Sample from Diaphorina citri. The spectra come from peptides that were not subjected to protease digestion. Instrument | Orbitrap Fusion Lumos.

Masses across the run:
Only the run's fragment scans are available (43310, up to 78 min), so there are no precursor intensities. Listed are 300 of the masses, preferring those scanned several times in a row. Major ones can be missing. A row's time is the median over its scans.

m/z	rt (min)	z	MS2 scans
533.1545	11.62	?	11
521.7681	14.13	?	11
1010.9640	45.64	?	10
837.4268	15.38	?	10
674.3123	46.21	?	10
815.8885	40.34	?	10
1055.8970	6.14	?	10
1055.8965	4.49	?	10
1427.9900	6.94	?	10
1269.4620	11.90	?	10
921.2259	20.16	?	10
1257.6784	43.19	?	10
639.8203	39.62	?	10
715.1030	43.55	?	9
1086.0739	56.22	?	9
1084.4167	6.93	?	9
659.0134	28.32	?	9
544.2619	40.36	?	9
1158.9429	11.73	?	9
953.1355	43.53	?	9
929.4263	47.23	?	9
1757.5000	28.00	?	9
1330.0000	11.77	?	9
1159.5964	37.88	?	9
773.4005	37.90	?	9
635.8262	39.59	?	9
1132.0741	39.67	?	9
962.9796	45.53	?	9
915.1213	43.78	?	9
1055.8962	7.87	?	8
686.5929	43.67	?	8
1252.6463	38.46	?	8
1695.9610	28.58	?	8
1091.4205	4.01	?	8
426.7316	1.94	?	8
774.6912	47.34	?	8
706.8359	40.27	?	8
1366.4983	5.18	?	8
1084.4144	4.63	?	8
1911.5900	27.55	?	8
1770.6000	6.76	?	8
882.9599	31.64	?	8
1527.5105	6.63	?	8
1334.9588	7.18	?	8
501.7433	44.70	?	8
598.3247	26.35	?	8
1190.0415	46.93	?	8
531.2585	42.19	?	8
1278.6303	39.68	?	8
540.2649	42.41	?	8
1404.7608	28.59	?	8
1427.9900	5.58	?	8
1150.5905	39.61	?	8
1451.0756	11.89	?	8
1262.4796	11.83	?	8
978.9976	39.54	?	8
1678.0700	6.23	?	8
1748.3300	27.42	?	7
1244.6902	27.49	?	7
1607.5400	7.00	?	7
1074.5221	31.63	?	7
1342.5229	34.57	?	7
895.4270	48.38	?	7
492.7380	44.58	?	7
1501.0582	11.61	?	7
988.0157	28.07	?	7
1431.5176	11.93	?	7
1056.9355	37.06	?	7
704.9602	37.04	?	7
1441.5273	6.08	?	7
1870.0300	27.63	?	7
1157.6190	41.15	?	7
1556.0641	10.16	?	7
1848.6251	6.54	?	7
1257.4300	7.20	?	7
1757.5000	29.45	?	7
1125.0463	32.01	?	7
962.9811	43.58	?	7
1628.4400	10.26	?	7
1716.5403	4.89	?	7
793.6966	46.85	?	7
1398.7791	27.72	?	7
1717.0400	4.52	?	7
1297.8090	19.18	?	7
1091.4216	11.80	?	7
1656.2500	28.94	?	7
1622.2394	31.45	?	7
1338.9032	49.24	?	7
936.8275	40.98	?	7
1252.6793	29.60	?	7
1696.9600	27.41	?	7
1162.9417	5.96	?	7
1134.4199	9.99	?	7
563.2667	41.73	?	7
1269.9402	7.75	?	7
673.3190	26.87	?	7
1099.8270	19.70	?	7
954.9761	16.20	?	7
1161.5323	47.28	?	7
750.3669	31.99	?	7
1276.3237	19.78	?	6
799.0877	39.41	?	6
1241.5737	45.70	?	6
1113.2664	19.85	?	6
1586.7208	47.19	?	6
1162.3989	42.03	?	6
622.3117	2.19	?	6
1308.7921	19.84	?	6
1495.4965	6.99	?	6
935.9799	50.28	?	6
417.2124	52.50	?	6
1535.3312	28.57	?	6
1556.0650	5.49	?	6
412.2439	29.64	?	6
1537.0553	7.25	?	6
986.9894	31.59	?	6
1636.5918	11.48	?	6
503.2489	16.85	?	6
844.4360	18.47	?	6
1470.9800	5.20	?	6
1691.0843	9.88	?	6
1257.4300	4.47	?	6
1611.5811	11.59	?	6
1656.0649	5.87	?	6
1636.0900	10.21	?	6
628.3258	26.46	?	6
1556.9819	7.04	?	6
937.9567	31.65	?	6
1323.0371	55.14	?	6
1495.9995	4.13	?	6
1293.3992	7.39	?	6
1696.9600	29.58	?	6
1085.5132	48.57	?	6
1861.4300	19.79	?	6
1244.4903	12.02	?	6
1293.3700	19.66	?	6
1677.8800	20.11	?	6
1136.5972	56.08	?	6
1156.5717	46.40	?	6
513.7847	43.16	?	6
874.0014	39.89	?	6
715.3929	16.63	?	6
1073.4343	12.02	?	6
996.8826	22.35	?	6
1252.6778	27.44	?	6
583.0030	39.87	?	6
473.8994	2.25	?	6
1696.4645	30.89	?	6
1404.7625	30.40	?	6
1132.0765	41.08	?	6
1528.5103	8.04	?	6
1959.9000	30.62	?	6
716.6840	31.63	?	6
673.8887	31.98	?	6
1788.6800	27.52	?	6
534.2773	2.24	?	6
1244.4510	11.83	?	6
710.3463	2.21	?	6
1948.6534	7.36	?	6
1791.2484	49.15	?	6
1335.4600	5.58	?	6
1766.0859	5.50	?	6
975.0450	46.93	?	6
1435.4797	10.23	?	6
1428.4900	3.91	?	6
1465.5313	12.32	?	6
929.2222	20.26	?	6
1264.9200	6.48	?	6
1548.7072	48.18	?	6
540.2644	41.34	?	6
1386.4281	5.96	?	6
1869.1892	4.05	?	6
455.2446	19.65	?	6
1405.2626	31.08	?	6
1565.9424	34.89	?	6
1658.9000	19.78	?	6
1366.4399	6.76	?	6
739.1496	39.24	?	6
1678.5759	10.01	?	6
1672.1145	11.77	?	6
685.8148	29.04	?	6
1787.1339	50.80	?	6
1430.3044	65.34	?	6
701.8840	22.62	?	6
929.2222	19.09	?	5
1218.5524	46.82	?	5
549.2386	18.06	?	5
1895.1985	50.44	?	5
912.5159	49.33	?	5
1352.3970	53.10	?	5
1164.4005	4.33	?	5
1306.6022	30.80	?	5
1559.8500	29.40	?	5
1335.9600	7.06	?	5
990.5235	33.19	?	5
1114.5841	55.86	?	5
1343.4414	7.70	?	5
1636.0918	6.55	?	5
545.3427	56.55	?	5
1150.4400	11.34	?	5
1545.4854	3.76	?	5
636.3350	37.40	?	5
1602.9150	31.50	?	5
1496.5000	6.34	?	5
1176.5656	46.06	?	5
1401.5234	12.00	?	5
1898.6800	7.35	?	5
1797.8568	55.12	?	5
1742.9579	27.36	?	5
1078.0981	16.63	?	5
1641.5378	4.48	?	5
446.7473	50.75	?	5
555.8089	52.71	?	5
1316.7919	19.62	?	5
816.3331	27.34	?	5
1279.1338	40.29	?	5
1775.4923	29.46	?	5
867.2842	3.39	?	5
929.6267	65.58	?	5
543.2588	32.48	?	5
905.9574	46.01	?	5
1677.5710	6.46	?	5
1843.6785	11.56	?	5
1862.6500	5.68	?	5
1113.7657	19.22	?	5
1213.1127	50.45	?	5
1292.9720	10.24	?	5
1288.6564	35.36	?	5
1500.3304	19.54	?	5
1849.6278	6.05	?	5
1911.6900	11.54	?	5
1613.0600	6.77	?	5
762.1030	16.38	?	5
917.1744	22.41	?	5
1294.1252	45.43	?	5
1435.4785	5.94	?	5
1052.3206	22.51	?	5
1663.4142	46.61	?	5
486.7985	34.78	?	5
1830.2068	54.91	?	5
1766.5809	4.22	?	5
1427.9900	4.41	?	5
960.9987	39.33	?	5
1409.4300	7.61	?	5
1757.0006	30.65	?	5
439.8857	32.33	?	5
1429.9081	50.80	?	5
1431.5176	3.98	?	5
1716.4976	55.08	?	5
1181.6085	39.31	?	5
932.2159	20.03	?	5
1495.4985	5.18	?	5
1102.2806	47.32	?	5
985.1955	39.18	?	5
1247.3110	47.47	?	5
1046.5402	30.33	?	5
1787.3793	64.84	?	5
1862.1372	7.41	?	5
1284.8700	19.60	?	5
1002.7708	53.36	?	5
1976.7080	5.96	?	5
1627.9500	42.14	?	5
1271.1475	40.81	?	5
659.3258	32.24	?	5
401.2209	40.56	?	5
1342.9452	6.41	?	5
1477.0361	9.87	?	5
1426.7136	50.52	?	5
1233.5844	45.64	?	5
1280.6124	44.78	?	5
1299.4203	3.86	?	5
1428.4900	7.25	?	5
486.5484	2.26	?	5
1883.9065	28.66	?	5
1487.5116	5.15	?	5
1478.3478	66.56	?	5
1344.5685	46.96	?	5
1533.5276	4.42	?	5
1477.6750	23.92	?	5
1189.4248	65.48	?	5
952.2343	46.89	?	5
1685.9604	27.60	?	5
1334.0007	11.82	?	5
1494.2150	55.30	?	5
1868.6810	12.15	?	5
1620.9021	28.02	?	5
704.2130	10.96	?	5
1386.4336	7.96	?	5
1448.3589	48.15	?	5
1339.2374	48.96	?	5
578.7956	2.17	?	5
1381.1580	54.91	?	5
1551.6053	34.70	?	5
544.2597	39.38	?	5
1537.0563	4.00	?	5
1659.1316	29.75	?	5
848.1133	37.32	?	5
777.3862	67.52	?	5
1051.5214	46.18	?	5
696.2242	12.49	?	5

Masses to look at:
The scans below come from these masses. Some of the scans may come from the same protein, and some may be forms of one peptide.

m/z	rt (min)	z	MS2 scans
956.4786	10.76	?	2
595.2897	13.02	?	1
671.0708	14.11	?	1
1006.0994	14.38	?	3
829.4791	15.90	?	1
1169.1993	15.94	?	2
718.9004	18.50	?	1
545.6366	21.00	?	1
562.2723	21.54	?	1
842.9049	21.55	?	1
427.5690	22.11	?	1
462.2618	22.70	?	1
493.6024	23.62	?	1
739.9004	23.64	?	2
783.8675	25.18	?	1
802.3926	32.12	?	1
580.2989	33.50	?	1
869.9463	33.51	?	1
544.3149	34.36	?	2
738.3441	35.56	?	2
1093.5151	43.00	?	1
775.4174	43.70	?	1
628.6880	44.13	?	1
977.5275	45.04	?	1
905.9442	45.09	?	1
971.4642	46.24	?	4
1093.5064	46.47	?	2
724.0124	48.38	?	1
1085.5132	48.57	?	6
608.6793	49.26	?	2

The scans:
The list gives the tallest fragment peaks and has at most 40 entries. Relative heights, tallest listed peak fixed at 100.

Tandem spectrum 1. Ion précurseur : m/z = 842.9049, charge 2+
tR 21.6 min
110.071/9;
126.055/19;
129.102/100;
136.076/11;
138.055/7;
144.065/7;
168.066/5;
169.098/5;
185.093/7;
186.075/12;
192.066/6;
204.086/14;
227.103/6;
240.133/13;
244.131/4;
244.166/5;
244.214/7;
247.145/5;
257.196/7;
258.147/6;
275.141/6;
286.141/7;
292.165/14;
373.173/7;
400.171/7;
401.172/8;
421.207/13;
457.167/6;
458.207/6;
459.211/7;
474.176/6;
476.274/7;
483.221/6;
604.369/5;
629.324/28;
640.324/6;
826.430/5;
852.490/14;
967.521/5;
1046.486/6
Peak identities:
y4	476.27
y5 +K	604.37
b2 +YK	292.17
b3 +E	421.21
b2-NH3	275.14
immonium Y	136.08
Candidate: YKETWDEEKKETV (0.90)

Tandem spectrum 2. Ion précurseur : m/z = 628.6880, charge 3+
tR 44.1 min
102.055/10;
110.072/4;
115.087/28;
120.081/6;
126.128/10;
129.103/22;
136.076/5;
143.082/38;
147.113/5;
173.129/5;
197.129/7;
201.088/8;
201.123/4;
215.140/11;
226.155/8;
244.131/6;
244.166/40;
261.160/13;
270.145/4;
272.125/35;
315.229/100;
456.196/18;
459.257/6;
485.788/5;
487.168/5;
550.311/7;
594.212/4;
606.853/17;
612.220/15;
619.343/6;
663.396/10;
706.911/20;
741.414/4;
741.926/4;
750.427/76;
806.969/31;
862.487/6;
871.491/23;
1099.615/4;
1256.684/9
Peak identities:
y1 +K	147.11
y2 +P	244.17
y5 +GSA	459.26
y9^2	485.79
y10 +E	1099.62
y10^2	550.31
y11^2 +L	606.85
y12^2 +I	663.40
y13^2 +S	706.91
y14^2 +S	750.43
y15^2 +I	806.97
y16^2 +E	871.49
b2 +AA	143.08
b3 +E	272.13
y1-H2O	129.10
y2-H2O	226.16
y16-H2O^2	862.49
a2	115.09
a3	244.13
int(IS-CO)	173.13
int(AE)	201.09
int(IS)	201.12
immonium E	102.06
Candidate: AAEISSILEERILGSAPK (0.99)

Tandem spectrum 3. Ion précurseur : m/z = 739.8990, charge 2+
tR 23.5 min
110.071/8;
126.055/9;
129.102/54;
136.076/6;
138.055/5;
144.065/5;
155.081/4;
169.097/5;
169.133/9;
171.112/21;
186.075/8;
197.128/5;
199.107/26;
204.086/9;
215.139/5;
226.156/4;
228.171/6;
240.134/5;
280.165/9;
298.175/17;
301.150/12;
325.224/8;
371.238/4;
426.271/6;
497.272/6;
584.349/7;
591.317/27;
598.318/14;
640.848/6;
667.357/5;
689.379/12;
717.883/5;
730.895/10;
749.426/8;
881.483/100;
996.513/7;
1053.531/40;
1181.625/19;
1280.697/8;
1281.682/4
Peak identities:
y2 +PV	215.14
y3 +R	371.24
y5 +NV	584.35
y8 +PAE	881.48
y9 +D	996.51
y10 +G	1053.53
y11 +K	1181.63
y11^2	591.32
y12 +V	1280.70
y12^2	640.85
y13^2 +P	689.38
b2 +TP	199.11
b3 +V	298.18
b4 +K	426.27
b6 +GD	598.32
y2-H2O	197.13
b3-H2O	280.17
a2	171.11
p-H2O^2	730.90
int(PA)	169.10
int(VK)	228.17
int(KGD)	301.15
int(PVK)	325.22
int(PVKGD)	497.27
Candidate: TPVKGDPAENVRPV (0.99)

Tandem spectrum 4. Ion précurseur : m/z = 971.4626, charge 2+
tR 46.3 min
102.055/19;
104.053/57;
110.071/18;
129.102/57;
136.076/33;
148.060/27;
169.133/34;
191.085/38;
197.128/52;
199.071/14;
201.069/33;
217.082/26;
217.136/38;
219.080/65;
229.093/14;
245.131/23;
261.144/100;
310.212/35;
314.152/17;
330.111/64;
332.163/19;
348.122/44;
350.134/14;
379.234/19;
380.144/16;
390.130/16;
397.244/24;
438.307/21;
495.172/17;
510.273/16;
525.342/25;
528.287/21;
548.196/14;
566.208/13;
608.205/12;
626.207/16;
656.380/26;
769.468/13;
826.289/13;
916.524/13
Peak identities:
y1 +E	148.06
y2 +I	261.14
y8	916.52
b2 +MS	219.08
b3 +E	348.12
b5 +YD	626.21
b7 +AE	826.29
b2-H2O	201.07
b3-H2O	330.11
b5-H2O	608.21
a2	191.09
int(PV-CO)	169.13
int(PV)	197.13
int(SE-H2O)	199.07
int(SE)	217.08
int(MI-CO)	217.14
int(MI)	245.13
int(PVI)	310.21
int(ISM-H2O)	314.15
int(ISM)	332.16
int(YDA)	350.13
int(SEY)	380.14
int(PVIS)	397.24
int(LKPV)	438.31
int(SEYD)	495.17
int(PVISM)	528.29
immonium E	102.06
immonium M	104.05
immonium Y	136.08
Candidate: MSEYDAESLKPVISMIE (0.90)

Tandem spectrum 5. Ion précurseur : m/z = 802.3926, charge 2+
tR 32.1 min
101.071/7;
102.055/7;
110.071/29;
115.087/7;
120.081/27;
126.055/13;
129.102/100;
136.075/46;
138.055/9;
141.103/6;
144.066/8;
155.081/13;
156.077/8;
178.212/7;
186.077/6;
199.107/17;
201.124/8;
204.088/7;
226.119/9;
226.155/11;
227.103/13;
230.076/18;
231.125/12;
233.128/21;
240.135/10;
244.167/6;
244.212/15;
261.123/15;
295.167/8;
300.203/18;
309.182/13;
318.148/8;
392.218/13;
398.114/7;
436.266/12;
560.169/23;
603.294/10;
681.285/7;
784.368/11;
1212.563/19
Peak identities:
y2 +YL	295.17
y3 +P	392.22
b4	436.27
b11	1212.56
immonium Q	101.07
immonium H	110.07
immonium Y	136.08
Candidate: KHGLPTQDDYGPYL (0.60)

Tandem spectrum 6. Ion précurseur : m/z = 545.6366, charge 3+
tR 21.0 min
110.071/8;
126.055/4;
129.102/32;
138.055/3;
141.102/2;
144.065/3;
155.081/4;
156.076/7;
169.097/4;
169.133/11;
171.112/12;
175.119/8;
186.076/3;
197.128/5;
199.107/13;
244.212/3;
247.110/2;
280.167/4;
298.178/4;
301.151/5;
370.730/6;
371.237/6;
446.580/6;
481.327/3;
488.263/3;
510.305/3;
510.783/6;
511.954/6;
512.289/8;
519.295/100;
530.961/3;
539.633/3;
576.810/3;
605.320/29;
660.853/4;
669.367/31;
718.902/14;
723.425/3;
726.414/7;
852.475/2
Against scan 3, the neutral mass is about 156.10 Da heavier. Recurring here: that scan's b2 and b3. Shifted by that mass, divided by the ion's charge: scan 3's y2 to 371.24 (y3 here), y11^2 to 669.37 (y12^2 here), y12^2 to 718.90 (y13^2 here).
Peak identities:
y1 +R	175.12
y3 +PV	371.24
y6^2 +NVR	370.73
y9^2 +PAE	519.30
y10^2 +D	576.81
y11^2 +G	605.32
y12^2 +K	669.37
y12^3	446.58
y13^2 +V	718.90
y14^3 +P	511.95
b2 +TP	199.11
b3 +V	298.18
y6-NH3	723.43
y7-NH3	852.48
y9-NH3^2	510.78
y12-NH3^2	660.85
b3-H2O	280.17
a2	171.11
p-H2O^3	539.63
int(PA-CO)	141.10
int(PA)	169.10
int(PV-CO)	169.13
int(PV)	197.13
int(KGD)	301.15
y14^3 iso1	512.29
Candidate: TPVKGDPAENVRPVR (0.99)

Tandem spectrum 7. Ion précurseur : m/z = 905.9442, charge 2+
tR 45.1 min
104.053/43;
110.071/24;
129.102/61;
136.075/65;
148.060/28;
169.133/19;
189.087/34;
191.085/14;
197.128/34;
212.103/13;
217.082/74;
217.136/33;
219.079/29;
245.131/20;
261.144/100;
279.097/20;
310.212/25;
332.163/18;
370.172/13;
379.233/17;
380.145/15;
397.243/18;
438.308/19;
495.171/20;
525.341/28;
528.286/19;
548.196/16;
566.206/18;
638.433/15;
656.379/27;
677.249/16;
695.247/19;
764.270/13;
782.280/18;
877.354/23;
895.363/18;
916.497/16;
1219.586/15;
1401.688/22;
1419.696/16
Compared with scan 4, this peptide measures about 131.04 Da lighter. Recurring here: that scan's y1 and y2. Shifted by that mass: that scan's b3 to 217.08 (b2 here), b5 to 495.17 (b4 here), b7 to 695.25 (b6 here).
Peak identities:
y1 +E	148.06
y2 +I	261.14
b2 +SE	217.08
b3 +Y	380.15
b4 +D	495.17
b5 +A	566.21
b6 +E	695.25
b7 +S	782.28
b8 +L	895.36
b11 +KPV	1219.59
b13 +IS	1419.70
b5-H2O	548.20
b7-H2O	764.27
b8-H2O	877.35
b13-H2O	1401.69
a2	189.09
int(PV-CO)	169.13
int(SM-CO)	191.09
int(PV)	197.13
int(MI-CO)	217.14
int(SM)	219.08
int(MI)	245.13
int(YD)	279.10
int(PVI)	310.21
int(ISM)	332.16
int(PVIS)	397.24
int(LKPV)	438.31
int(PVISM)	528.29
immonium M	104.05
immonium Y	136.08
Candidate: SEYDAESLKPVISMIE (0.99)

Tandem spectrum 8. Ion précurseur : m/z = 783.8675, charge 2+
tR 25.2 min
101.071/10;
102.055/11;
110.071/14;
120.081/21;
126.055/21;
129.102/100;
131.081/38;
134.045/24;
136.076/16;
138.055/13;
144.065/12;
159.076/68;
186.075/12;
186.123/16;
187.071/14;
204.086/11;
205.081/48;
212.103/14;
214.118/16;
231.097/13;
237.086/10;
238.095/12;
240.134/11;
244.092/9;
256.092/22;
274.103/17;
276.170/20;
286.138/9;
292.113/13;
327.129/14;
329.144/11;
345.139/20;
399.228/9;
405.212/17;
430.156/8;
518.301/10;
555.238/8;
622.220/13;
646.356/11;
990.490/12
Peak identities:
y1 +D	134.05
y2 +A	205.08
y3 +S	292.11
b2 +FK	276.17
b3 +E	405.21
b4 +L	518.30
b5 +Q	646.36
b8 +TEN	990.49
y2-H2O	187.07
y3-H2O	274.10
y4-H2O	345.14
int(VDA)	286.14
int(NVD)	329.14
immonium Q	101.07
immonium E	102.06
immonium F	120.08
Candidate: FKELQTENVDASAD (0.99)

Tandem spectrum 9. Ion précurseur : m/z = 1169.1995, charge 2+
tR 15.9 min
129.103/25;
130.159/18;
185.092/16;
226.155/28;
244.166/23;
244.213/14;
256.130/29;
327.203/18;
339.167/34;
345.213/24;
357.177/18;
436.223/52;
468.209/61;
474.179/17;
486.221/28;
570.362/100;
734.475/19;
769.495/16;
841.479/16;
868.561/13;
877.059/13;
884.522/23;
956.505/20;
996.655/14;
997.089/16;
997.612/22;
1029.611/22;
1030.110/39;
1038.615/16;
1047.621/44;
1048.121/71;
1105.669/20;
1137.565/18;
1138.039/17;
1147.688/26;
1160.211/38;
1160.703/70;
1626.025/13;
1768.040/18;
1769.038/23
Peak identities:
y2 +PK	244.17
y3 +T	345.21
y5 +PK	570.36
y7 +AK	769.50
y8 +V	868.56
y9 +K	996.66
y15^2	877.06
b2 +[Acetyl]-AA	185.09
b3 +A	256.13
b4 +T	357.18
b5 +E	486.22
b8 +VKK	841.48
b9 +D	956.51
b16	1768.04
b16^2	884.52
b18^2 +PK	997.09
b19^2 +T	1047.62
y1-H2O	129.10
y2-H2O	226.16
y3-H2O	327.20
b4-H2O	339.17
b5-H2O	468.21
b19-H2O^2	1038.62
b19^2 iso1	1048.12
b16 iso1	1769.04
Candidate: [Acetyl]-AAATEVKKDEKKKVAKPKTPK (0.99)

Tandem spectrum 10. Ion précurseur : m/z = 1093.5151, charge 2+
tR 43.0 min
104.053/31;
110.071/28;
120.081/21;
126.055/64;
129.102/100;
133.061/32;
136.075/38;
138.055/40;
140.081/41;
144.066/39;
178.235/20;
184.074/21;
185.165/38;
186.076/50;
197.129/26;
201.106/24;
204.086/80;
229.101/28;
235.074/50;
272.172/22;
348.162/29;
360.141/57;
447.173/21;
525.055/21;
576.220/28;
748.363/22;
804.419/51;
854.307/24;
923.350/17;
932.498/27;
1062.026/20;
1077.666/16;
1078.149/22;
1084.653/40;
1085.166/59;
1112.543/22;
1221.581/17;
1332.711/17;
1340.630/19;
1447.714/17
Peak identities:
y7	804.42
y12	1332.71
b2 +MP	229.10
b3 +M	360.14
b4 +S	447.17
b5 +E	576.22
b7 +YD	854.31
a2	201.11
int(ISM[Oxidation])	348.16
immonium M	104.05
immonium Y	136.08
Candidate: MPMSEYDAESLKPVISM[Oxidation]IE (0.90)

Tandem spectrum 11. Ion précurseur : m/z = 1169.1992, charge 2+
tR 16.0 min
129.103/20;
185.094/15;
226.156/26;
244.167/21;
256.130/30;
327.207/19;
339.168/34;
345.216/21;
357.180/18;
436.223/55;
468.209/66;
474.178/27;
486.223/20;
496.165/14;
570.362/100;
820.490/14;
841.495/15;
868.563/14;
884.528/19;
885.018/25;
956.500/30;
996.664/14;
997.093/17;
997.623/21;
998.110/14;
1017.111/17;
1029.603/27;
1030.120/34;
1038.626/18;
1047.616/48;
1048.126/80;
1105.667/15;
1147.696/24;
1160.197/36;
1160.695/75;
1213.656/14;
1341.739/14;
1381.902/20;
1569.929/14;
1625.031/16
The same precursor as scan 9 and at about the same time. Shared peaks include scan 9's b16^2, b18^2, b19^2, y2, y3, y5, y8 and y9.
Peak identities:
y2 +PK	244.17
y3 +T	345.22
y5 +PK	570.36
y8 +VAK	868.56
y9 +K	996.66
y12 +EKK	1381.90
y14 +KD	1625.03
b2 +[Acetyl]-AA	185.09
b3 +A	256.13
b4 +T	357.18
b5 +E	486.22
b8 +VKK	841.50
b9 +D	956.50
b11 +EK	1213.66
b12 +K	1341.74
b15^2 +KVA	820.49
b16^2 +K	884.53
b18^2 +PK	997.09
b19^2 +T	1047.62
y1-H2O	129.10
y2-H2O	226.16
y3-H2O	327.21
b4-H2O	339.17
b5-H2O	468.21
b19-H2O^2	1038.63
p-H2O^2	1160.20
p-NH3^2	1160.70
b19^2 iso1	1048.13
Candidate: [Acetyl]-AAATEVKKDEKKKVAKPKTPK (0.99)

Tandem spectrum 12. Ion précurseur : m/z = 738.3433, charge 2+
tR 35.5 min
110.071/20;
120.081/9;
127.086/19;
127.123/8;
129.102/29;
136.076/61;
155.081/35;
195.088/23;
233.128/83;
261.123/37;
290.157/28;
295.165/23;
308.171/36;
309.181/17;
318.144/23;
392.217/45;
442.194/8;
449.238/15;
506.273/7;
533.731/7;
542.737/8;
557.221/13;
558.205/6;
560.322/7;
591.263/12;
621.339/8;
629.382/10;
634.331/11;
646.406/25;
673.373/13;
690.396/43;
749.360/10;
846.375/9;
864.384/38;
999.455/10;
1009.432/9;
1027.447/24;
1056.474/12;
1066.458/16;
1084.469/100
Peak identities:
y2 +YL	295.17
y3 +P	392.22
y4 +G	449.24
b2 +HG	195.09
b3 +L	308.17
b5 +PT	506.27
b6 +Q	634.33
b7 +D	749.36
b8 +D	864.38
b9 +Y	1027.45
b10 +G	1084.47
b10^2	542.74
b11^2 +P	591.26
b3-H2O	290.16
b8-H2O	846.38
b9-H2O	1009.43
b10-H2O	1066.46
b10-H2O^2	533.73
a9	999.46
a10	1056.47
int(GP-CO)	127.09
int(GP)	155.08
int(PY-CO)	233.13
int(PY)	261.12
int(YGP)	318.14
int(PTQD)	442.19
int(PTQDD)	557.22
immonium H	110.07
immonium Y	136.08
Candidate: HGLPTQDDYGPYL (0.99)

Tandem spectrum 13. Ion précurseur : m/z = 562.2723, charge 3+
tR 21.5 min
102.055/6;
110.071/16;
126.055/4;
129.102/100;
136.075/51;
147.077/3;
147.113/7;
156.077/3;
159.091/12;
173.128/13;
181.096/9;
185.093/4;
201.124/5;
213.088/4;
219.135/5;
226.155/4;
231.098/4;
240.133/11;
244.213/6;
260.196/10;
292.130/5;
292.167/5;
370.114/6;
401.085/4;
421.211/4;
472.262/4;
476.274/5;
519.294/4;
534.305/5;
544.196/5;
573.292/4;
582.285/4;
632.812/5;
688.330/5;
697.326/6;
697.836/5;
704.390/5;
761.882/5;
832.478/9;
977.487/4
The same neutral mass as scan 1, at another charge and at about the same time. The peaks in common include scan 1's b2, b3 and y4.
Peak identities:
y2 +TV	219.14
y4 +KE	476.27
y8	977.49
y9^2 +W	582.29
y10^2 +T	632.81
y11^2 +E	697.33
b2 +YK	292.17
b3 +E	421.21
y2-H2O	201.12
y11-H2O^2	688.33
immonium E	102.06
immonium Y	136.08
immonium W	159.09
Candidate: YKETWDEEKKETV (0.99)

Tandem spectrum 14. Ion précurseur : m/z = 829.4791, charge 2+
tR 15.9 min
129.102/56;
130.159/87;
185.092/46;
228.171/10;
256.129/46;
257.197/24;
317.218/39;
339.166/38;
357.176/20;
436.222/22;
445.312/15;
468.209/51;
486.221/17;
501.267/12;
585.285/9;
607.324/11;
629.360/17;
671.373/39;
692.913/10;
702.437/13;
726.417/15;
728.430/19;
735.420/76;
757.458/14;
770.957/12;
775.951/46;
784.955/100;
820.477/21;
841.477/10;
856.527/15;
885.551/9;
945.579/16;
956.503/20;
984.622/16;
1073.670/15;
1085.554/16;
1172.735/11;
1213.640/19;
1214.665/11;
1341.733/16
Compared with scan 11, this peptide measures about 679.44 Da lighter. Shared peaks include scan 11's b2, b3, b4, b5, b8, b9, b11 and b12. Shifted by that mass: that scan's y9 to 317.22 (y3 here), y14 to 945.58 (y8 here).
Peak identities:
y3 +KVA	317.22
y4 +K	445.31
y8	945.58
y9 +K	1073.67
y10 +V	1172.74
b2 +[Acetyl]-AA	185.09
b3 +A	256.13
b4 +T	357.18
b5 +E	486.22
b6 +V	585.29
b8 +KK	841.48
b9 +D	956.50
b10 +E	1085.55
b11 +K	1213.64
b11^2	607.32
b12 +K	1341.73
b12^2	671.37
b13^2 +K	735.42
b14^2 +V	784.96
y12-H2O^2	692.91
y13-H2O^2	728.43
b4-H2O	339.17
b5-H2O	468.21
b13-H2O^2	726.42
b14-H2O^2	775.95
p-H2O^2	820.48
int(VK)	228.17
int(KK)	257.20
int(KKDE)	501.27
Candidate: [Acetyl]-AAATEVKKDEKKKVA (0.99)

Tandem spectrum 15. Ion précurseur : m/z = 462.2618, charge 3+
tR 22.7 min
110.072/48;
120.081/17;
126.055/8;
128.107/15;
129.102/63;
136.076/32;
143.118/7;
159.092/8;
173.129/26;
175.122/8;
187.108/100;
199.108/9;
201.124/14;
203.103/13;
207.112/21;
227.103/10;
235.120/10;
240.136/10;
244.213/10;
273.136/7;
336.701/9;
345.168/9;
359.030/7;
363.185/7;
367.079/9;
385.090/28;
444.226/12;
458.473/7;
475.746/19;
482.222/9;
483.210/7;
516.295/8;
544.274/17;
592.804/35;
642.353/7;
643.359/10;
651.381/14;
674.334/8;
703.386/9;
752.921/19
Peak identities:
y2 +PA	187.11
y6	642.35
y12^2	643.36
b2 +VT	201.12
a2	173.13
Candidate: VTTAEKIKTPEPA (0.90)

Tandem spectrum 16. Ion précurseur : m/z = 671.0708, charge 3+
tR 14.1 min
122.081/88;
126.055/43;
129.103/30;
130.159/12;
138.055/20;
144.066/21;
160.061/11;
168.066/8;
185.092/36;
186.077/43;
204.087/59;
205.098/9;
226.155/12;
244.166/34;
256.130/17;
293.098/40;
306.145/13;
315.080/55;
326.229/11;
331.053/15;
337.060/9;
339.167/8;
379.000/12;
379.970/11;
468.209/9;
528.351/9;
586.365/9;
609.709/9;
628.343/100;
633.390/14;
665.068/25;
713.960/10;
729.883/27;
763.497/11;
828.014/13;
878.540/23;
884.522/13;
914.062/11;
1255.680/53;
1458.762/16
Against scan 11, this peptide measures about 326.19 Da lighter. The peaks in common include scan 11's b2, b3, b16^2 and y2.
Peak identities:
y2 +PK	244.17
y9^2	528.35
y12^2 +KKD	713.96
y13^2 +V	763.50
y14^2 +E	828.01
y15^2 +T	878.54
y16^2 +A	914.06
y16^3	609.71
y17^3 +A	633.39
b2 +[Acetyl]-AA	185.09
b3 +A	256.13
b16^2	884.52
y1-H2O	129.10
y2-H2O	226.16
b4-H2O	339.17
b5-H2O	468.21
p-H2O^3	665.07
Candidate: [Acetyl]-AAATEVKKDEKKKVAKPK (0.90)

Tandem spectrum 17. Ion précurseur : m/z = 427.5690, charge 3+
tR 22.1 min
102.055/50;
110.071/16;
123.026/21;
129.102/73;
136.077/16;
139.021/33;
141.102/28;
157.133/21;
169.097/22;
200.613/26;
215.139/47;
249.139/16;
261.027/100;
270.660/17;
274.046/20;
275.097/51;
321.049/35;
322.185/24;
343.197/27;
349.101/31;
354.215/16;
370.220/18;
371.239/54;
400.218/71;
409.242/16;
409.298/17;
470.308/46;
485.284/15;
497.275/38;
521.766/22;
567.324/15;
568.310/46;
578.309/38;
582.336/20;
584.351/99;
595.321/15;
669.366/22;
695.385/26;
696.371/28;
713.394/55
Against scan 3, the neutral mass is about 198.10 Da lighter. Recurring here: that scan's y2, y3 and y5. Moved by the same mass: that scan's b6 to 400.22 (b4 here).
Peak identities:
y2 +PV	215.14
y3 +R	371.24
y4 +V	470.31
y5 +N	584.35
y6 +E	713.39
b4	400.22
b4^2	200.61
b5 +P	497.28
b5^2	249.14
b6 +A	568.31
y3-NH3	354.22
y5-NH3	567.32
y6-H2O	695.39
y6-NH3	696.37
int(PA-CO)	141.10
int(PA)	169.10
int(NVR)	370.22
immonium E	102.06
Candidate: VKGDPAENVRPV (0.98)

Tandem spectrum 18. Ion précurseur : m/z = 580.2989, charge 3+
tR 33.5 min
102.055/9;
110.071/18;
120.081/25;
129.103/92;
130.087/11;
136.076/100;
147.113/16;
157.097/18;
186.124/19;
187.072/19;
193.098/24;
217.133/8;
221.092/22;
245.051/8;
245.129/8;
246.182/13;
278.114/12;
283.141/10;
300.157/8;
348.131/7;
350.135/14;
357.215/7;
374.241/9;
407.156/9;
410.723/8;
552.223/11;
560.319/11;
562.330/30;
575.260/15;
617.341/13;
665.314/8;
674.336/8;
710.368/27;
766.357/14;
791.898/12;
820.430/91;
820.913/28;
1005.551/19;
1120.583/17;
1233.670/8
Peak identities:
y1 +K	147.11
y2 +V	246.18
y3 +Q	374.24
y4 +W	560.32
y6 +PY	820.43
y6^2	410.72
y8 +GK	1005.55
y9 +D	1120.58
y10 +L	1233.67
y10^2	617.34
y12^2 +GE	710.37
y13^2 +Y	791.90
b2 +VG	157.10
y1-NH3	130.09
y3-NH3	357.22
a2	129.10
int(GK)	186.12
int(GE)	187.07
int(GY-CO)	193.10
int(GY)	221.09
int(GYG)	278.11
int(GEL)	300.16
int(YGE)	350.14
int(GYGE)	407.16
int(PYWQ)	575.26
int(PYWQV)	674.34
immonium E	102.06
immonium Y	136.08
Candidate: VGYGELDGKPYWQVK (0.99)

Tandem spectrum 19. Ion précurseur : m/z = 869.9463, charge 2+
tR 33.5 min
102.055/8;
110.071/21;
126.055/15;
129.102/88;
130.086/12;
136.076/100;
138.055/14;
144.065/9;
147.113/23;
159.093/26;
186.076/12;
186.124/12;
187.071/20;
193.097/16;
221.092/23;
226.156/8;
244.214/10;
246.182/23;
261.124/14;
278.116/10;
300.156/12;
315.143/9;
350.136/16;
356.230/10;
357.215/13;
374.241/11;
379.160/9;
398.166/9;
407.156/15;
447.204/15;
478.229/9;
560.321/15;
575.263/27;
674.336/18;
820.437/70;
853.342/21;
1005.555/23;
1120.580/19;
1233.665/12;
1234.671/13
The same neutral mass as scan 18, in a different charge state and at about the same time. Recurring here: that scan's y1, y2, y3, y4, y6, y8, y9 and y10.
Peak identities:
y1 +K	147.11
y2 +V	246.18
y3 +Q	374.24
y4 +W	560.32
y6 +PY	820.44
y8 +GK	1005.56
y9 +D	1120.58
y10 +L	1233.67
y1-NH3	130.09
y3-H2O	356.23
y3-NH3	357.22
a2	129.10
int(GK)	186.12
int(GE)	187.07
int(GY-CO)	193.10
int(GY)	221.09
int(KP)	226.16
int(PY)	261.12
int(GYG)	278.12
int(GEL)	300.16
int(YGE)	350.14
int(GYGE)	407.16
int(PYW)	447.20
int(PYWQ)	575.26
int(PYWQV)	674.34
immonium E	102.06
immonium Y	136.08
immonium W	159.09
y10 iso1	1234.67
Candidate: VGYGELDGKPYWQVK (0.99)

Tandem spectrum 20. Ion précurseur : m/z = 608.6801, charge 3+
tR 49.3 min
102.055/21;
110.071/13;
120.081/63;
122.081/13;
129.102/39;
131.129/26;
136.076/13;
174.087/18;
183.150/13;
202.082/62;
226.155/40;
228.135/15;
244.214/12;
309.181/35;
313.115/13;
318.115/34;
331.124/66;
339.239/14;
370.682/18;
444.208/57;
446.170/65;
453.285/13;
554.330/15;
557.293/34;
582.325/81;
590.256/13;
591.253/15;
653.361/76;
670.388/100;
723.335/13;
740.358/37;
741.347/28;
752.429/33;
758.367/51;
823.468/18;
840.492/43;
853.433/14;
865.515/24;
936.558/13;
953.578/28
Peak identities:
y6	670.39
y8 +GL	840.49
y9 +L	953.58
b2 +NS	202.08
b3 +E	331.12
b4 +I	444.21
b5 +I	557.29
b7 +NS	758.37
y6-NH3	653.36
y8-NH3	823.47
y9-NH3	936.56
b3-H2O	313.12
b7-H2O	740.36
b7-NH3	741.35
b8-H2O	853.43
a2	174.09
int(PK)	226.16
int(IN)	228.14
int(LPK)	339.24
int(PKLN)	453.29
int(PKLNE)	582.33
immonium E	102.06
Candidate: NSEIINSILGLPKLNEA-[Amidated] (0.99)

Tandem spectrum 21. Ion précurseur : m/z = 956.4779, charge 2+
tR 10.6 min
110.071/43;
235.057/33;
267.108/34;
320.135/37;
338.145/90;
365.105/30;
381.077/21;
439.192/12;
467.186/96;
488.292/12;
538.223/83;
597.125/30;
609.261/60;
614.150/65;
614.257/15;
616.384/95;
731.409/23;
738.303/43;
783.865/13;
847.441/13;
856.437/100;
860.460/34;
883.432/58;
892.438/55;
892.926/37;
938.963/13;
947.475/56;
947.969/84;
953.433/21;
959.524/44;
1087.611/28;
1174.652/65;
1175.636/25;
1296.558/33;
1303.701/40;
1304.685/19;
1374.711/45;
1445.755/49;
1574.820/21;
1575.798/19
Peak identities:
y5	616.38
y6 +D	731.41
y7 +E	860.46
y8 +V	959.52
y9 +K	1087.61
y10 +S	1174.65
y11 +E	1303.70
y12 +A	1374.71
y13 +A	1445.76
y14 +E	1574.82
y15^2 +H	856.44
b3 +AEH	338.15
b4 +E	467.19
b5 +A	538.22
b6 +A	609.26
b7 +E	738.30
b9 +SK	953.43
b12 +VED	1296.56
b14^2 +NR	783.87
b16^2 +AK	883.43
y15-H2O^2	847.44
b3-H2O	320.14
a4	439.19
p-H2O^2	947.48
p-NH3^2	947.97
int(EH)	267.11
immonium H	110.07
Candidate: AEHEAAESKVEDNRAKK (0.99)

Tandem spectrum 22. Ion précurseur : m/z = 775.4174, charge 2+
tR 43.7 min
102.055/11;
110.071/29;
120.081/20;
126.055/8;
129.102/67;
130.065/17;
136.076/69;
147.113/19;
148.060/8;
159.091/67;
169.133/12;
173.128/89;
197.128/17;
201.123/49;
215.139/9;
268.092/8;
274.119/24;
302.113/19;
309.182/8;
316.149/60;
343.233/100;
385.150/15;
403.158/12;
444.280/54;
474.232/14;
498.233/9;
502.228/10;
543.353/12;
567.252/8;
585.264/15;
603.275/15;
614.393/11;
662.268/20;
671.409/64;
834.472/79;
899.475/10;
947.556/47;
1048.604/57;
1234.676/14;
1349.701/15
Peak identities:
y1 +K	147.11
y3 +PV	343.23
y4 +T	444.28
y5 +V	543.35
y6 +A	614.39
y7 +G	671.41
y8 +Y	834.47
y9 +L	947.56
y10 +T	1048.60
y11 +W	1234.68
y12 +D	1349.70
b2 +SL	201.12
b3 +D	316.15
b4 +W	502.23
b5 +T	603.28
y1-H2O	129.10
b5-H2O	585.26
a2	173.13
a4	474.23
int(PV-CO)	169.13
int(PV)	197.13
int(TL)	215.14
int(DW-CO)	274.12
int(DW)	302.11
int(DWT-H2O)	385.15
int(DWT)	403.16
immonium Y	136.08
immonium W	159.09
Candidate: SLDWTLYGAVTPVK (0.99)

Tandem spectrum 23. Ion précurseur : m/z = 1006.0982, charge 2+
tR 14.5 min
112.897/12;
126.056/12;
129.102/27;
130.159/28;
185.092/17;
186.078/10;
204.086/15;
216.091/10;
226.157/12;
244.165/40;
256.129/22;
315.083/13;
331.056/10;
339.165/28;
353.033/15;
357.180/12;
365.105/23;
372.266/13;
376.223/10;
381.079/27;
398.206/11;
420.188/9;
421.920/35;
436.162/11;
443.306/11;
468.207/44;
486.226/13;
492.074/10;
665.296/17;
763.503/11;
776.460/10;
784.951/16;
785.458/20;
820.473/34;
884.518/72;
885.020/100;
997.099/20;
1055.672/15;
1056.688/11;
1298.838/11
The same neutral mass as scan 16, in a different charge state and at about the same time. Recurring here: scan 16's b2, b3, b16^2, y2 and y13^2.
Peak identities:
y2 +PK	244.17
y3 +K	372.27
y4 +A	443.31
y11	1298.84
y13^2 +VK	763.50
b2 +[Acetyl]-AA	185.09
b3 +A	256.13
b4 +T	357.18
b5 +E	486.23
b14^2	784.95
b15^2 +A	820.47
b16^2 +K	884.52
y1-H2O	129.10
y2-H2O	226.16
b4-H2O	339.17
b5-H2O	468.21
p-H2O^2	997.10
b14^2 iso1	785.46
b16^2 iso1	885.02
Candidate: [Acetyl]-AAATEVKKDEKKKVAKPK (0.90)

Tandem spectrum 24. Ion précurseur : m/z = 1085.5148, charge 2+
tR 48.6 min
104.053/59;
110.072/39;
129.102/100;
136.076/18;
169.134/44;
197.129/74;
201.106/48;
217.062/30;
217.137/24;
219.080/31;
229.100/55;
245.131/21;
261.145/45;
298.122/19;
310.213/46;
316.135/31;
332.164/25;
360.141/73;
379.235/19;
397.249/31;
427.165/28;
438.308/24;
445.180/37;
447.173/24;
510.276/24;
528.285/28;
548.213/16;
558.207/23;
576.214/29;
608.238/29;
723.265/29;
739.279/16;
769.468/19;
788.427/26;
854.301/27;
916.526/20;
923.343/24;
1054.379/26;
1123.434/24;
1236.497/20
Against scan 10, the neutral mass is about 16.00 Da lighter. Recurring here: that scan's b2, b3, b4, b5 and b7. Moved by the same mass: scan 10's y7 to 788.43.
Peak identities:
y2 +IE	261.15
y7	788.43
y8 +K	916.53
b2 +MP	229.10
b3 +M	360.14
b4 +S	447.17
b5 +E	576.21
b6 +Y	739.28
b7 +D	854.30
b9 +AE	1054.38
b5-H2O	558.21
b11-H2O	1236.50
a2	201.11
int(PMS-H2O)	298.12
int(PVI)	310.21
int(PMS)	316.14
int(ISM)	332.16
int(LKPV)	438.31
int(PVISM)	528.29
int(PMSEY)	608.24
int(PMSEYD)	723.27
immonium M	104.05
immonium Y	136.08
Candidate: MPMSEYDAESLKPVISMIE (0.99)

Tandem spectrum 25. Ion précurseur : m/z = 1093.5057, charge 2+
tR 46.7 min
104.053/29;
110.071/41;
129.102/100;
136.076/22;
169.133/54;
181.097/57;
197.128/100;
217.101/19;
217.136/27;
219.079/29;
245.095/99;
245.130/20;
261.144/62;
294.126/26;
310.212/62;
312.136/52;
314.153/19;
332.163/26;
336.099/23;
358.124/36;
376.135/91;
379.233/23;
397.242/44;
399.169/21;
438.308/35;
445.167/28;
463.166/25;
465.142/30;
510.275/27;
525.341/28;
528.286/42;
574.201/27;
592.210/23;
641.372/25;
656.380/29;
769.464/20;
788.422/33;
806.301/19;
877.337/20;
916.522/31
Relative to scan 24, this peptide measures about 15.98 Da heavier. The peaks in common include that scan's y2, y7 and y8. Moved by the same mass: that scan's b4 to 463.17, b5 to 592.21.
Peak identities:
y2 +IE	261.14
y7	788.42
y8 +K	916.52
b2 +M[Oxidation]P	245.10
b3 +M	376.14
b4 +S	463.17
b5 +E	592.21
b2-CH4SO	181.10
b3-CH4SO	312.14
b3-H2O	358.12
b4-CH4SO	399.17
b5-H2O	574.20
b7-CH4SO	806.30
b8-CH4SO	877.34
a2	217.10
int(PVI)	310.21
int(ISM-H2O)	314.15
int(ISM)	332.16
int(PVIS)	397.24
int(LKPV)	438.31
int(PVISM)	528.29
int(PVISMI)	641.37
immonium M	104.05
immonium Y	136.08
Candidate: M[Oxidation]PMSEYDAESLKPVISMIE (0.85)

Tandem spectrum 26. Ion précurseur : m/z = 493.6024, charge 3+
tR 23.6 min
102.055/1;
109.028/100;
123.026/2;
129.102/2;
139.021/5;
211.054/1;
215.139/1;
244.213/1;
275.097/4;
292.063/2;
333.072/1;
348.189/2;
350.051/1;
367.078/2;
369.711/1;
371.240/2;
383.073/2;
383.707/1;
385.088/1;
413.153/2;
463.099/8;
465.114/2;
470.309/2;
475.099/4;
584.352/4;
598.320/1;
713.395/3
Same neutral mass as scan 3, at another charge and at about the same time. Recurring here: scan 3's b6, y2, y3 and y5.
Peak identities:
y2 +PV	215.14
y3 +R	371.24
y4 +V	470.31
y5 +N	584.35
y6 +E	713.40
b6	598.32
b7^2 +P	348.19
b8^2 +A	383.71
immonium E	102.06
Candidate: TPVKGDPAENVRPV (0.90)

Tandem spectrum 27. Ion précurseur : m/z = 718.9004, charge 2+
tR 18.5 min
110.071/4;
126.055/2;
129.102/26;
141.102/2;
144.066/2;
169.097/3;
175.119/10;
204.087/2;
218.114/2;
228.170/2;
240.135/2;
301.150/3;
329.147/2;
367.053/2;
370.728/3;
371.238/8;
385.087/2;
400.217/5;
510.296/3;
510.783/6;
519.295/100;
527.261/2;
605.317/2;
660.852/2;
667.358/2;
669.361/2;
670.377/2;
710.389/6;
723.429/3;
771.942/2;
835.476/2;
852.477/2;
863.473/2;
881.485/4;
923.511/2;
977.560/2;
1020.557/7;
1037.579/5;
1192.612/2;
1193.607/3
Compared with scan 6, this peptide measures about 198.10 Da lighter. Shared peaks include that scan's y1, y3, y6^2, y9^2, y11^2 and y12^2.
Peak identities:
y1 +R	175.12
y3 +PV	371.24
y6^2 +NVR	370.73
y9 +PAE	1037.58
y9^2	519.30
y11^2 +GD	605.32
y12^2 +K	669.36
b2 +VK	228.17
b4 +GD	400.22
y6-NH3	723.43
y9-NH3	1020.56
y9-NH3^2	510.78
y11-NH3	1192.61
y12-NH3^2	660.85
p-NH3^2	710.39
int(PA-CO)	141.10
int(PA)	169.10
int(KGD)	301.15
y11-NH3 iso1	1193.61
Candidate: VKGDPAENVRPVR (0.95)

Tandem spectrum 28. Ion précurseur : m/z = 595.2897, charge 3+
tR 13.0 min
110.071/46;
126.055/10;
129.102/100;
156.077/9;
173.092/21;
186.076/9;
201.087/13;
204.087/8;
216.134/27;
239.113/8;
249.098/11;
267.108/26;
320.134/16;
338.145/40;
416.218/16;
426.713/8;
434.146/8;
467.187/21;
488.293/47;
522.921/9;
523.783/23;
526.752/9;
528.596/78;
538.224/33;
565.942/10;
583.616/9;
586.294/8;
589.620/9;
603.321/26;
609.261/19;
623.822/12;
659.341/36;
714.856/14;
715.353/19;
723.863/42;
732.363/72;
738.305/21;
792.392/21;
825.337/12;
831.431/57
Relative to scan 21, the neutral mass is about 128.09 Da lighter. The peaks in common include scan 21's b3, b4, b5, b6 and b7. Moved by the same mass: scan 21's b9 to 825.34 (b8 here), y5 to 488.29 (y4 here), y6 to 603.32 (y5 here), y7 to 732.36 (y6 here), y8 to 831.43 (y7 here).
Peak identities:
y4	488.29
y5 +D	603.32
y6 +E	732.36
y7 +V	831.43
y7^2	416.22
y9^2 +SK	523.78
y11^2 +AE	623.82
y12^2 +A	659.34
y13^2 +E	723.86
y14^2 +H	792.39
y14^3	528.60
b2 +AE	201.09
b3 +H	338.15
b4 +E	467.19
b5 +A	538.22
b6 +A	609.26
b7 +E	738.31
b8 +S	825.34
b10^2 +KV	526.75
y1-H2O	129.10
y5-NH3	586.29
y13-H2O^2	714.86
y13-NH3^2	715.35
b3-H2O	320.13
a2	173.09
p-NH3^3	589.62
int(SK)	216.13
int(EH-CO)	239.11
int(EH-H2O)	249.10
int(EH)	267.11
immonium H	110.07
Candidate: AEHEAAESKVEDNRAK (0.99)

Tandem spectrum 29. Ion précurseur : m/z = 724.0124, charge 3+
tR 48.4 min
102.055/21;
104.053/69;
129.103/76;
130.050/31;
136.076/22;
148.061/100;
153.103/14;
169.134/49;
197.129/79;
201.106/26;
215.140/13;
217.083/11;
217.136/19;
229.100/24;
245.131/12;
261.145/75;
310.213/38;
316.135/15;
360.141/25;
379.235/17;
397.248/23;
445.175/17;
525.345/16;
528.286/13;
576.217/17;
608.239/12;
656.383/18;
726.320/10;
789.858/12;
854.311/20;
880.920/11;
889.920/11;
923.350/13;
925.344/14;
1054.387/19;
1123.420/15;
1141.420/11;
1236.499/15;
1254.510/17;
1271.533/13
Same neutral mass as scan 24, in a different charge state and at about the same time. Shared peaks include scan 24's b2, b3, b5, b7, b9 and y2.
Peak identities:
y1 +E	148.06
y2 +I	261.15
b2 +MP	229.10
b3 +M	360.14
b5 +SE	576.22
b7 +YD	854.31
b8 +A	925.34
b9 +E	1054.39
b10 +S	1141.42
b11 +L	1254.51
b14^2 +KPV	789.86
b16^2 +IS	889.92
y1-H2O	130.05
b11-H2O	1236.50
b16-H2O^2	880.92
a2	201.11
int(PV-CO)	169.13
int(PV)	197.13
int(SE)	217.08
int(MI-CO)	217.14
int(MI)	245.13
int(PVI)	310.21
int(PMS)	316.14
int(PVIS)	397.25
int(PMSE)	445.18
int(PVISM)	528.29
int(PMSEY)	608.24
immonium E	102.06
immonium M	104.05
immonium Y	136.08
Candidate: MPMSEYDAESLKPVISMIE (0.95)

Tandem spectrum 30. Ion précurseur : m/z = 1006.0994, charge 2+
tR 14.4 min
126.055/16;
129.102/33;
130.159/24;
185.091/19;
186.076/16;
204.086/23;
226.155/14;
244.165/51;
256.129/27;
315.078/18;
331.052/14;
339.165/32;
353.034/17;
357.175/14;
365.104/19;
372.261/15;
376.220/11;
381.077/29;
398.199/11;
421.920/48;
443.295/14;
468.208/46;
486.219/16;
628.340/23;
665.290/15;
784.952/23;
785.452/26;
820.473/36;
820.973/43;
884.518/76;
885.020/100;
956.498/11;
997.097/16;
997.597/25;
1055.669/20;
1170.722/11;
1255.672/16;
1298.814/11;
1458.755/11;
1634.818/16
The same precursor as scan 23 and at about the same time. The peaks in common include scan 23's b5, b14^2, b15^2, b16^2, y2, y3, y4 and y11.
Peak identities:
y2 +PK	244.17
y3 +K	372.26
y4 +A	443.30
y10	1170.72
y11 +K	1298.81
b2 +[Acetyl]-AA	185.09
b3 +A	256.13
b4 +T	357.18
b5 +E	486.22
b9	956.50
b14^2	784.95
b15^2 +A	820.47
b16^2 +K	884.52
y1-H2O	129.10
y2-H2O	226.16
b4-H2O	339.17
b5-H2O	468.21
p-H2O^2	997.10
b14^2 iso1	785.45
b15^2 iso1	820.97
b16^2 iso1	885.02
p-H2O^2 iso1	997.60
Candidate: [Acetyl]-AAATEVKKDEKKKVAKPK (0.99)

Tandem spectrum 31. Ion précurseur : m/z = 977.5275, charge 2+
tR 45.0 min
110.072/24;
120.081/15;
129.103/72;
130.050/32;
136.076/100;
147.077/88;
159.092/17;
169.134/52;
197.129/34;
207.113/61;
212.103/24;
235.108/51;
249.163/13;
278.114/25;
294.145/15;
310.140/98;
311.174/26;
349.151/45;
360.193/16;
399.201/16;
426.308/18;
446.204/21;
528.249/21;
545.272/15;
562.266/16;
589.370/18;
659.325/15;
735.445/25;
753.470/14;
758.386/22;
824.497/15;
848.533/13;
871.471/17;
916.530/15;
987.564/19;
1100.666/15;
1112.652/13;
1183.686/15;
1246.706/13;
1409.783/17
Peak identities:
y1 +Q	147.08
y2 +Y	310.14
y6	735.45
y7 +L	848.53
y11	1246.71
y12 +Y	1409.78
b2 +AY	235.11
b3 +N	349.15
b4 +P	446.20
b5 +V	545.27
y1-NH3	130.05
b5-NH3	528.25
a2	207.11
int(PV-CO)	169.13
int(PV)	197.13
int(NP)	212.10
int(YN)	278.11
int(NPV)	311.17
int(PVY)	360.19
int(GNQV)	399.20
int(LKLA)	426.31
immonium Y	136.08
Candidate: AYNPVYGNQVLKLALYQ (0.99)

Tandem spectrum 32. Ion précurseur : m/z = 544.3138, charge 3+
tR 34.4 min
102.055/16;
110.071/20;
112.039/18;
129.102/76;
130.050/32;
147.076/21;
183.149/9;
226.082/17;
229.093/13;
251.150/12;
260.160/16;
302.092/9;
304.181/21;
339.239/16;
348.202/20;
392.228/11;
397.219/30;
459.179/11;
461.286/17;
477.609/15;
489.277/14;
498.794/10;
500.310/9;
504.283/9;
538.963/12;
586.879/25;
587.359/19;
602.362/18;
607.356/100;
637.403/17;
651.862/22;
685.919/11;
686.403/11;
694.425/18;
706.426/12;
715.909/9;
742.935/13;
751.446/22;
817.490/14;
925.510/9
Peak identities:
y1 +Q	147.08
y2 +L	260.16
y3 +H	397.22
y5 +PI	607.36
y5^2	304.18
y6 +V	706.43
y10^2	586.88
y11^2 +T	637.40
y12^2 +N	694.43
y13^2 +N	751.45
b1 +[Acetyl]-S	130.05
b4 +NNT	459.18
b8	925.51
b13^2	742.94
y7-NH3	817.49
b2-H2O	226.08
b9-NH3^2	504.28
a1	102.06
int(NN)	229.09
int(IH)	251.15
int(PLK)	339.24
int(PIH)	348.20
int(PIHL)	461.29
immonium H	110.07
Candidate: [Acetyl]-SNNTPLKKVPIHLQ (0.99)

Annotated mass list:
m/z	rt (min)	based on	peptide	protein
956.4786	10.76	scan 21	AEHEAAESKVEDNRAKK	Prisilkin-39-like (A0A1S3DIT0)
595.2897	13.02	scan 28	AEHEAAESKVEDNRAK	Prisilkin-39-like (A0A1S3DIT0)
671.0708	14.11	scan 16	[Acetyl]-AAATEVKKDEKKKVAKPK	Large ribosomal subunit protein eL33 (A0A3Q0J764)
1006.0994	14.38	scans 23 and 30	[Acetyl]-AAATEVKKDEKKKVAKPK	Large ribosomal subunit protein eL33 (A0A3Q0J764)
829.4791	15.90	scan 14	[Acetyl]-AAATEVKKDEKKKVA	Large ribosomal subunit protein eL33 (A0A3Q0J764)
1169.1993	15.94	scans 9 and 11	[Acetyl]-AAATEVKKDEKKKVAKPKTPK	Large ribosomal subunit protein eL33 (A0A3Q0J764)
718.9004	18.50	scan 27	VKGDPAENVRPVR	Dormancy-associated protein 2-like isoform X1 (A0A1S3DC73)
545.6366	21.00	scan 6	TPVKGDPAENVRPVR	Dormancy-associated protein 2-like isoform X1 (A0A1S3DC73)
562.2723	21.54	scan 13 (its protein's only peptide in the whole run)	YKETWDEEKKETV	Heat shock protein 83 (A0A1S3D9T9) (rests on one peptide)
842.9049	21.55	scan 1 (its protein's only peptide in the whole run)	YKETWDEEKKETV	Heat shock protein 83 (A0A1S3D9T9) (rests on one peptide)
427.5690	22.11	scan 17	VKGDPAENVRPV	Dormancy-associated protein 2-like isoform X1 (A0A1S3DC73)
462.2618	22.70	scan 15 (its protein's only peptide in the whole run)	VTTAEKIKTPEPA	Uncharacterized protein LOC103506519 (A0A3Q0IM19) (rests on one peptide)
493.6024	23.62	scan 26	TPVKGDPAENVRPV	Dormancy-associated protein 2-like isoform X1 (A0A1S3DC73)
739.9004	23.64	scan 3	TPVKGDPAENVRPV	Dormancy-associated protein 2-like isoform X1 (A0A1S3DC73)
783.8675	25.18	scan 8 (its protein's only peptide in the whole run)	FKELQTENVDASAD	Large ribosomal subunit protein eL31 (Q0PXV8) (rests on one peptide)
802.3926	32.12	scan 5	KHGLPTQDDYGPYL (uncertain)	Cysteine protease XCP1 (A0A3Q0IMI5), if the peptide is right
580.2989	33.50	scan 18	VGYGELDGKPYWQVK	Cysteine protease XCP1 (A0A3Q0IMI5)
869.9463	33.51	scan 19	VGYGELDGKPYWQVK	Cysteine protease XCP1 (A0A3Q0IMI5)
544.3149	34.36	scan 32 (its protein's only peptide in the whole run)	[Acetyl]-SNNTPLKKVPIHLQ	dihydropyrimidinase (A0A1S3D1S6) (rests on one peptide)
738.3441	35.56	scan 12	HGLPTQDDYGPYL	Cysteine protease XCP1 (A0A3Q0IMI5)
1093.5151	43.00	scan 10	MPMSEYDAESLKPVISM[Oxidation]IE	Uncharacterized protein LOC108253671 (A0A1S4EN01)
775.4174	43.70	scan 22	SLDWTLYGAVTPVK	Cysteine protease XCP1 (A0A3Q0IMI5)
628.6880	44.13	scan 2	AAEISSILEERILGSAPK	ATP synthase subunit alpha, mitochondrial-like (A0A3Q0JCM3)
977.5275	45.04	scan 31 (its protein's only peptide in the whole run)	AYNPVYGNQVLKLALYQ	RNA-binding protein Musashi homolog Rbp6-like isoform X1 (A0A1S4EF13) (rests on one peptide)
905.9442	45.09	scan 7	SEYDAESLKPVISMIE	Uncharacterized protein LOC108253671 (A0A1S4EN01)
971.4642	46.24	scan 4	MSEYDAESLKPVISMIE	Uncharacterized protein LOC108253671 (A0A1S4EN01)
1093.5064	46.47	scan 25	M[Oxidation]PMSEYDAESLKPVISMIE	Uncharacterized protein LOC108253671 (A0A1S4EN01)
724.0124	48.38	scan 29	MPMSEYDAESLKPVISMIE	Uncharacterized protein LOC108253671 (A0A1S4EN01)
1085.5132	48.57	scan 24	MPMSEYDAESLKPVISMIE	Uncharacterized protein LOC108253671 (A0A1S4EN01)
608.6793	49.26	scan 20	NSEIINSILGLPKLNEA-[Amidated]	Neuropeptide (A0A2U9PG09)

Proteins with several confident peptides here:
- Scans 3, 6, 17, 26 and 27: 4 peptides of Dormancy-associated protein 2-like isoform X1 (LOC103515838, A0A1S3DC73). These scans cover residues 22-36 of its 77 residues.
- Scans 4, 7, 10, 24, 25 and 29: 3 peptides of Uncharacterized protein LOC108253671 (LOC108253671, A0A1S4EN01). These scans cover residues 18-36 of its 185 residues.
- Scans 9, 11, 14, 16, 23 and 30: 3 peptides of Large ribosomal subunit protein eL33 (LOC103515989, A0A3Q0J764). These scans cover residues 2-22 of its 172 residues.
- Scans 12, 18, 19 and 22: 3 peptides of Cysteine protease XCP1 (LOC103506722, A0A3Q0IMI5). These scans cover residues 399-412, 475-487 and 566-580 of its 613 residues. Scan 5 may belong here too.
- Scans 21 and 28: 2 peptides of Prisilkin-39-like (LOC103518540, A0A1S3DIT0). These scans cover residues 30-46 of its 167 residues.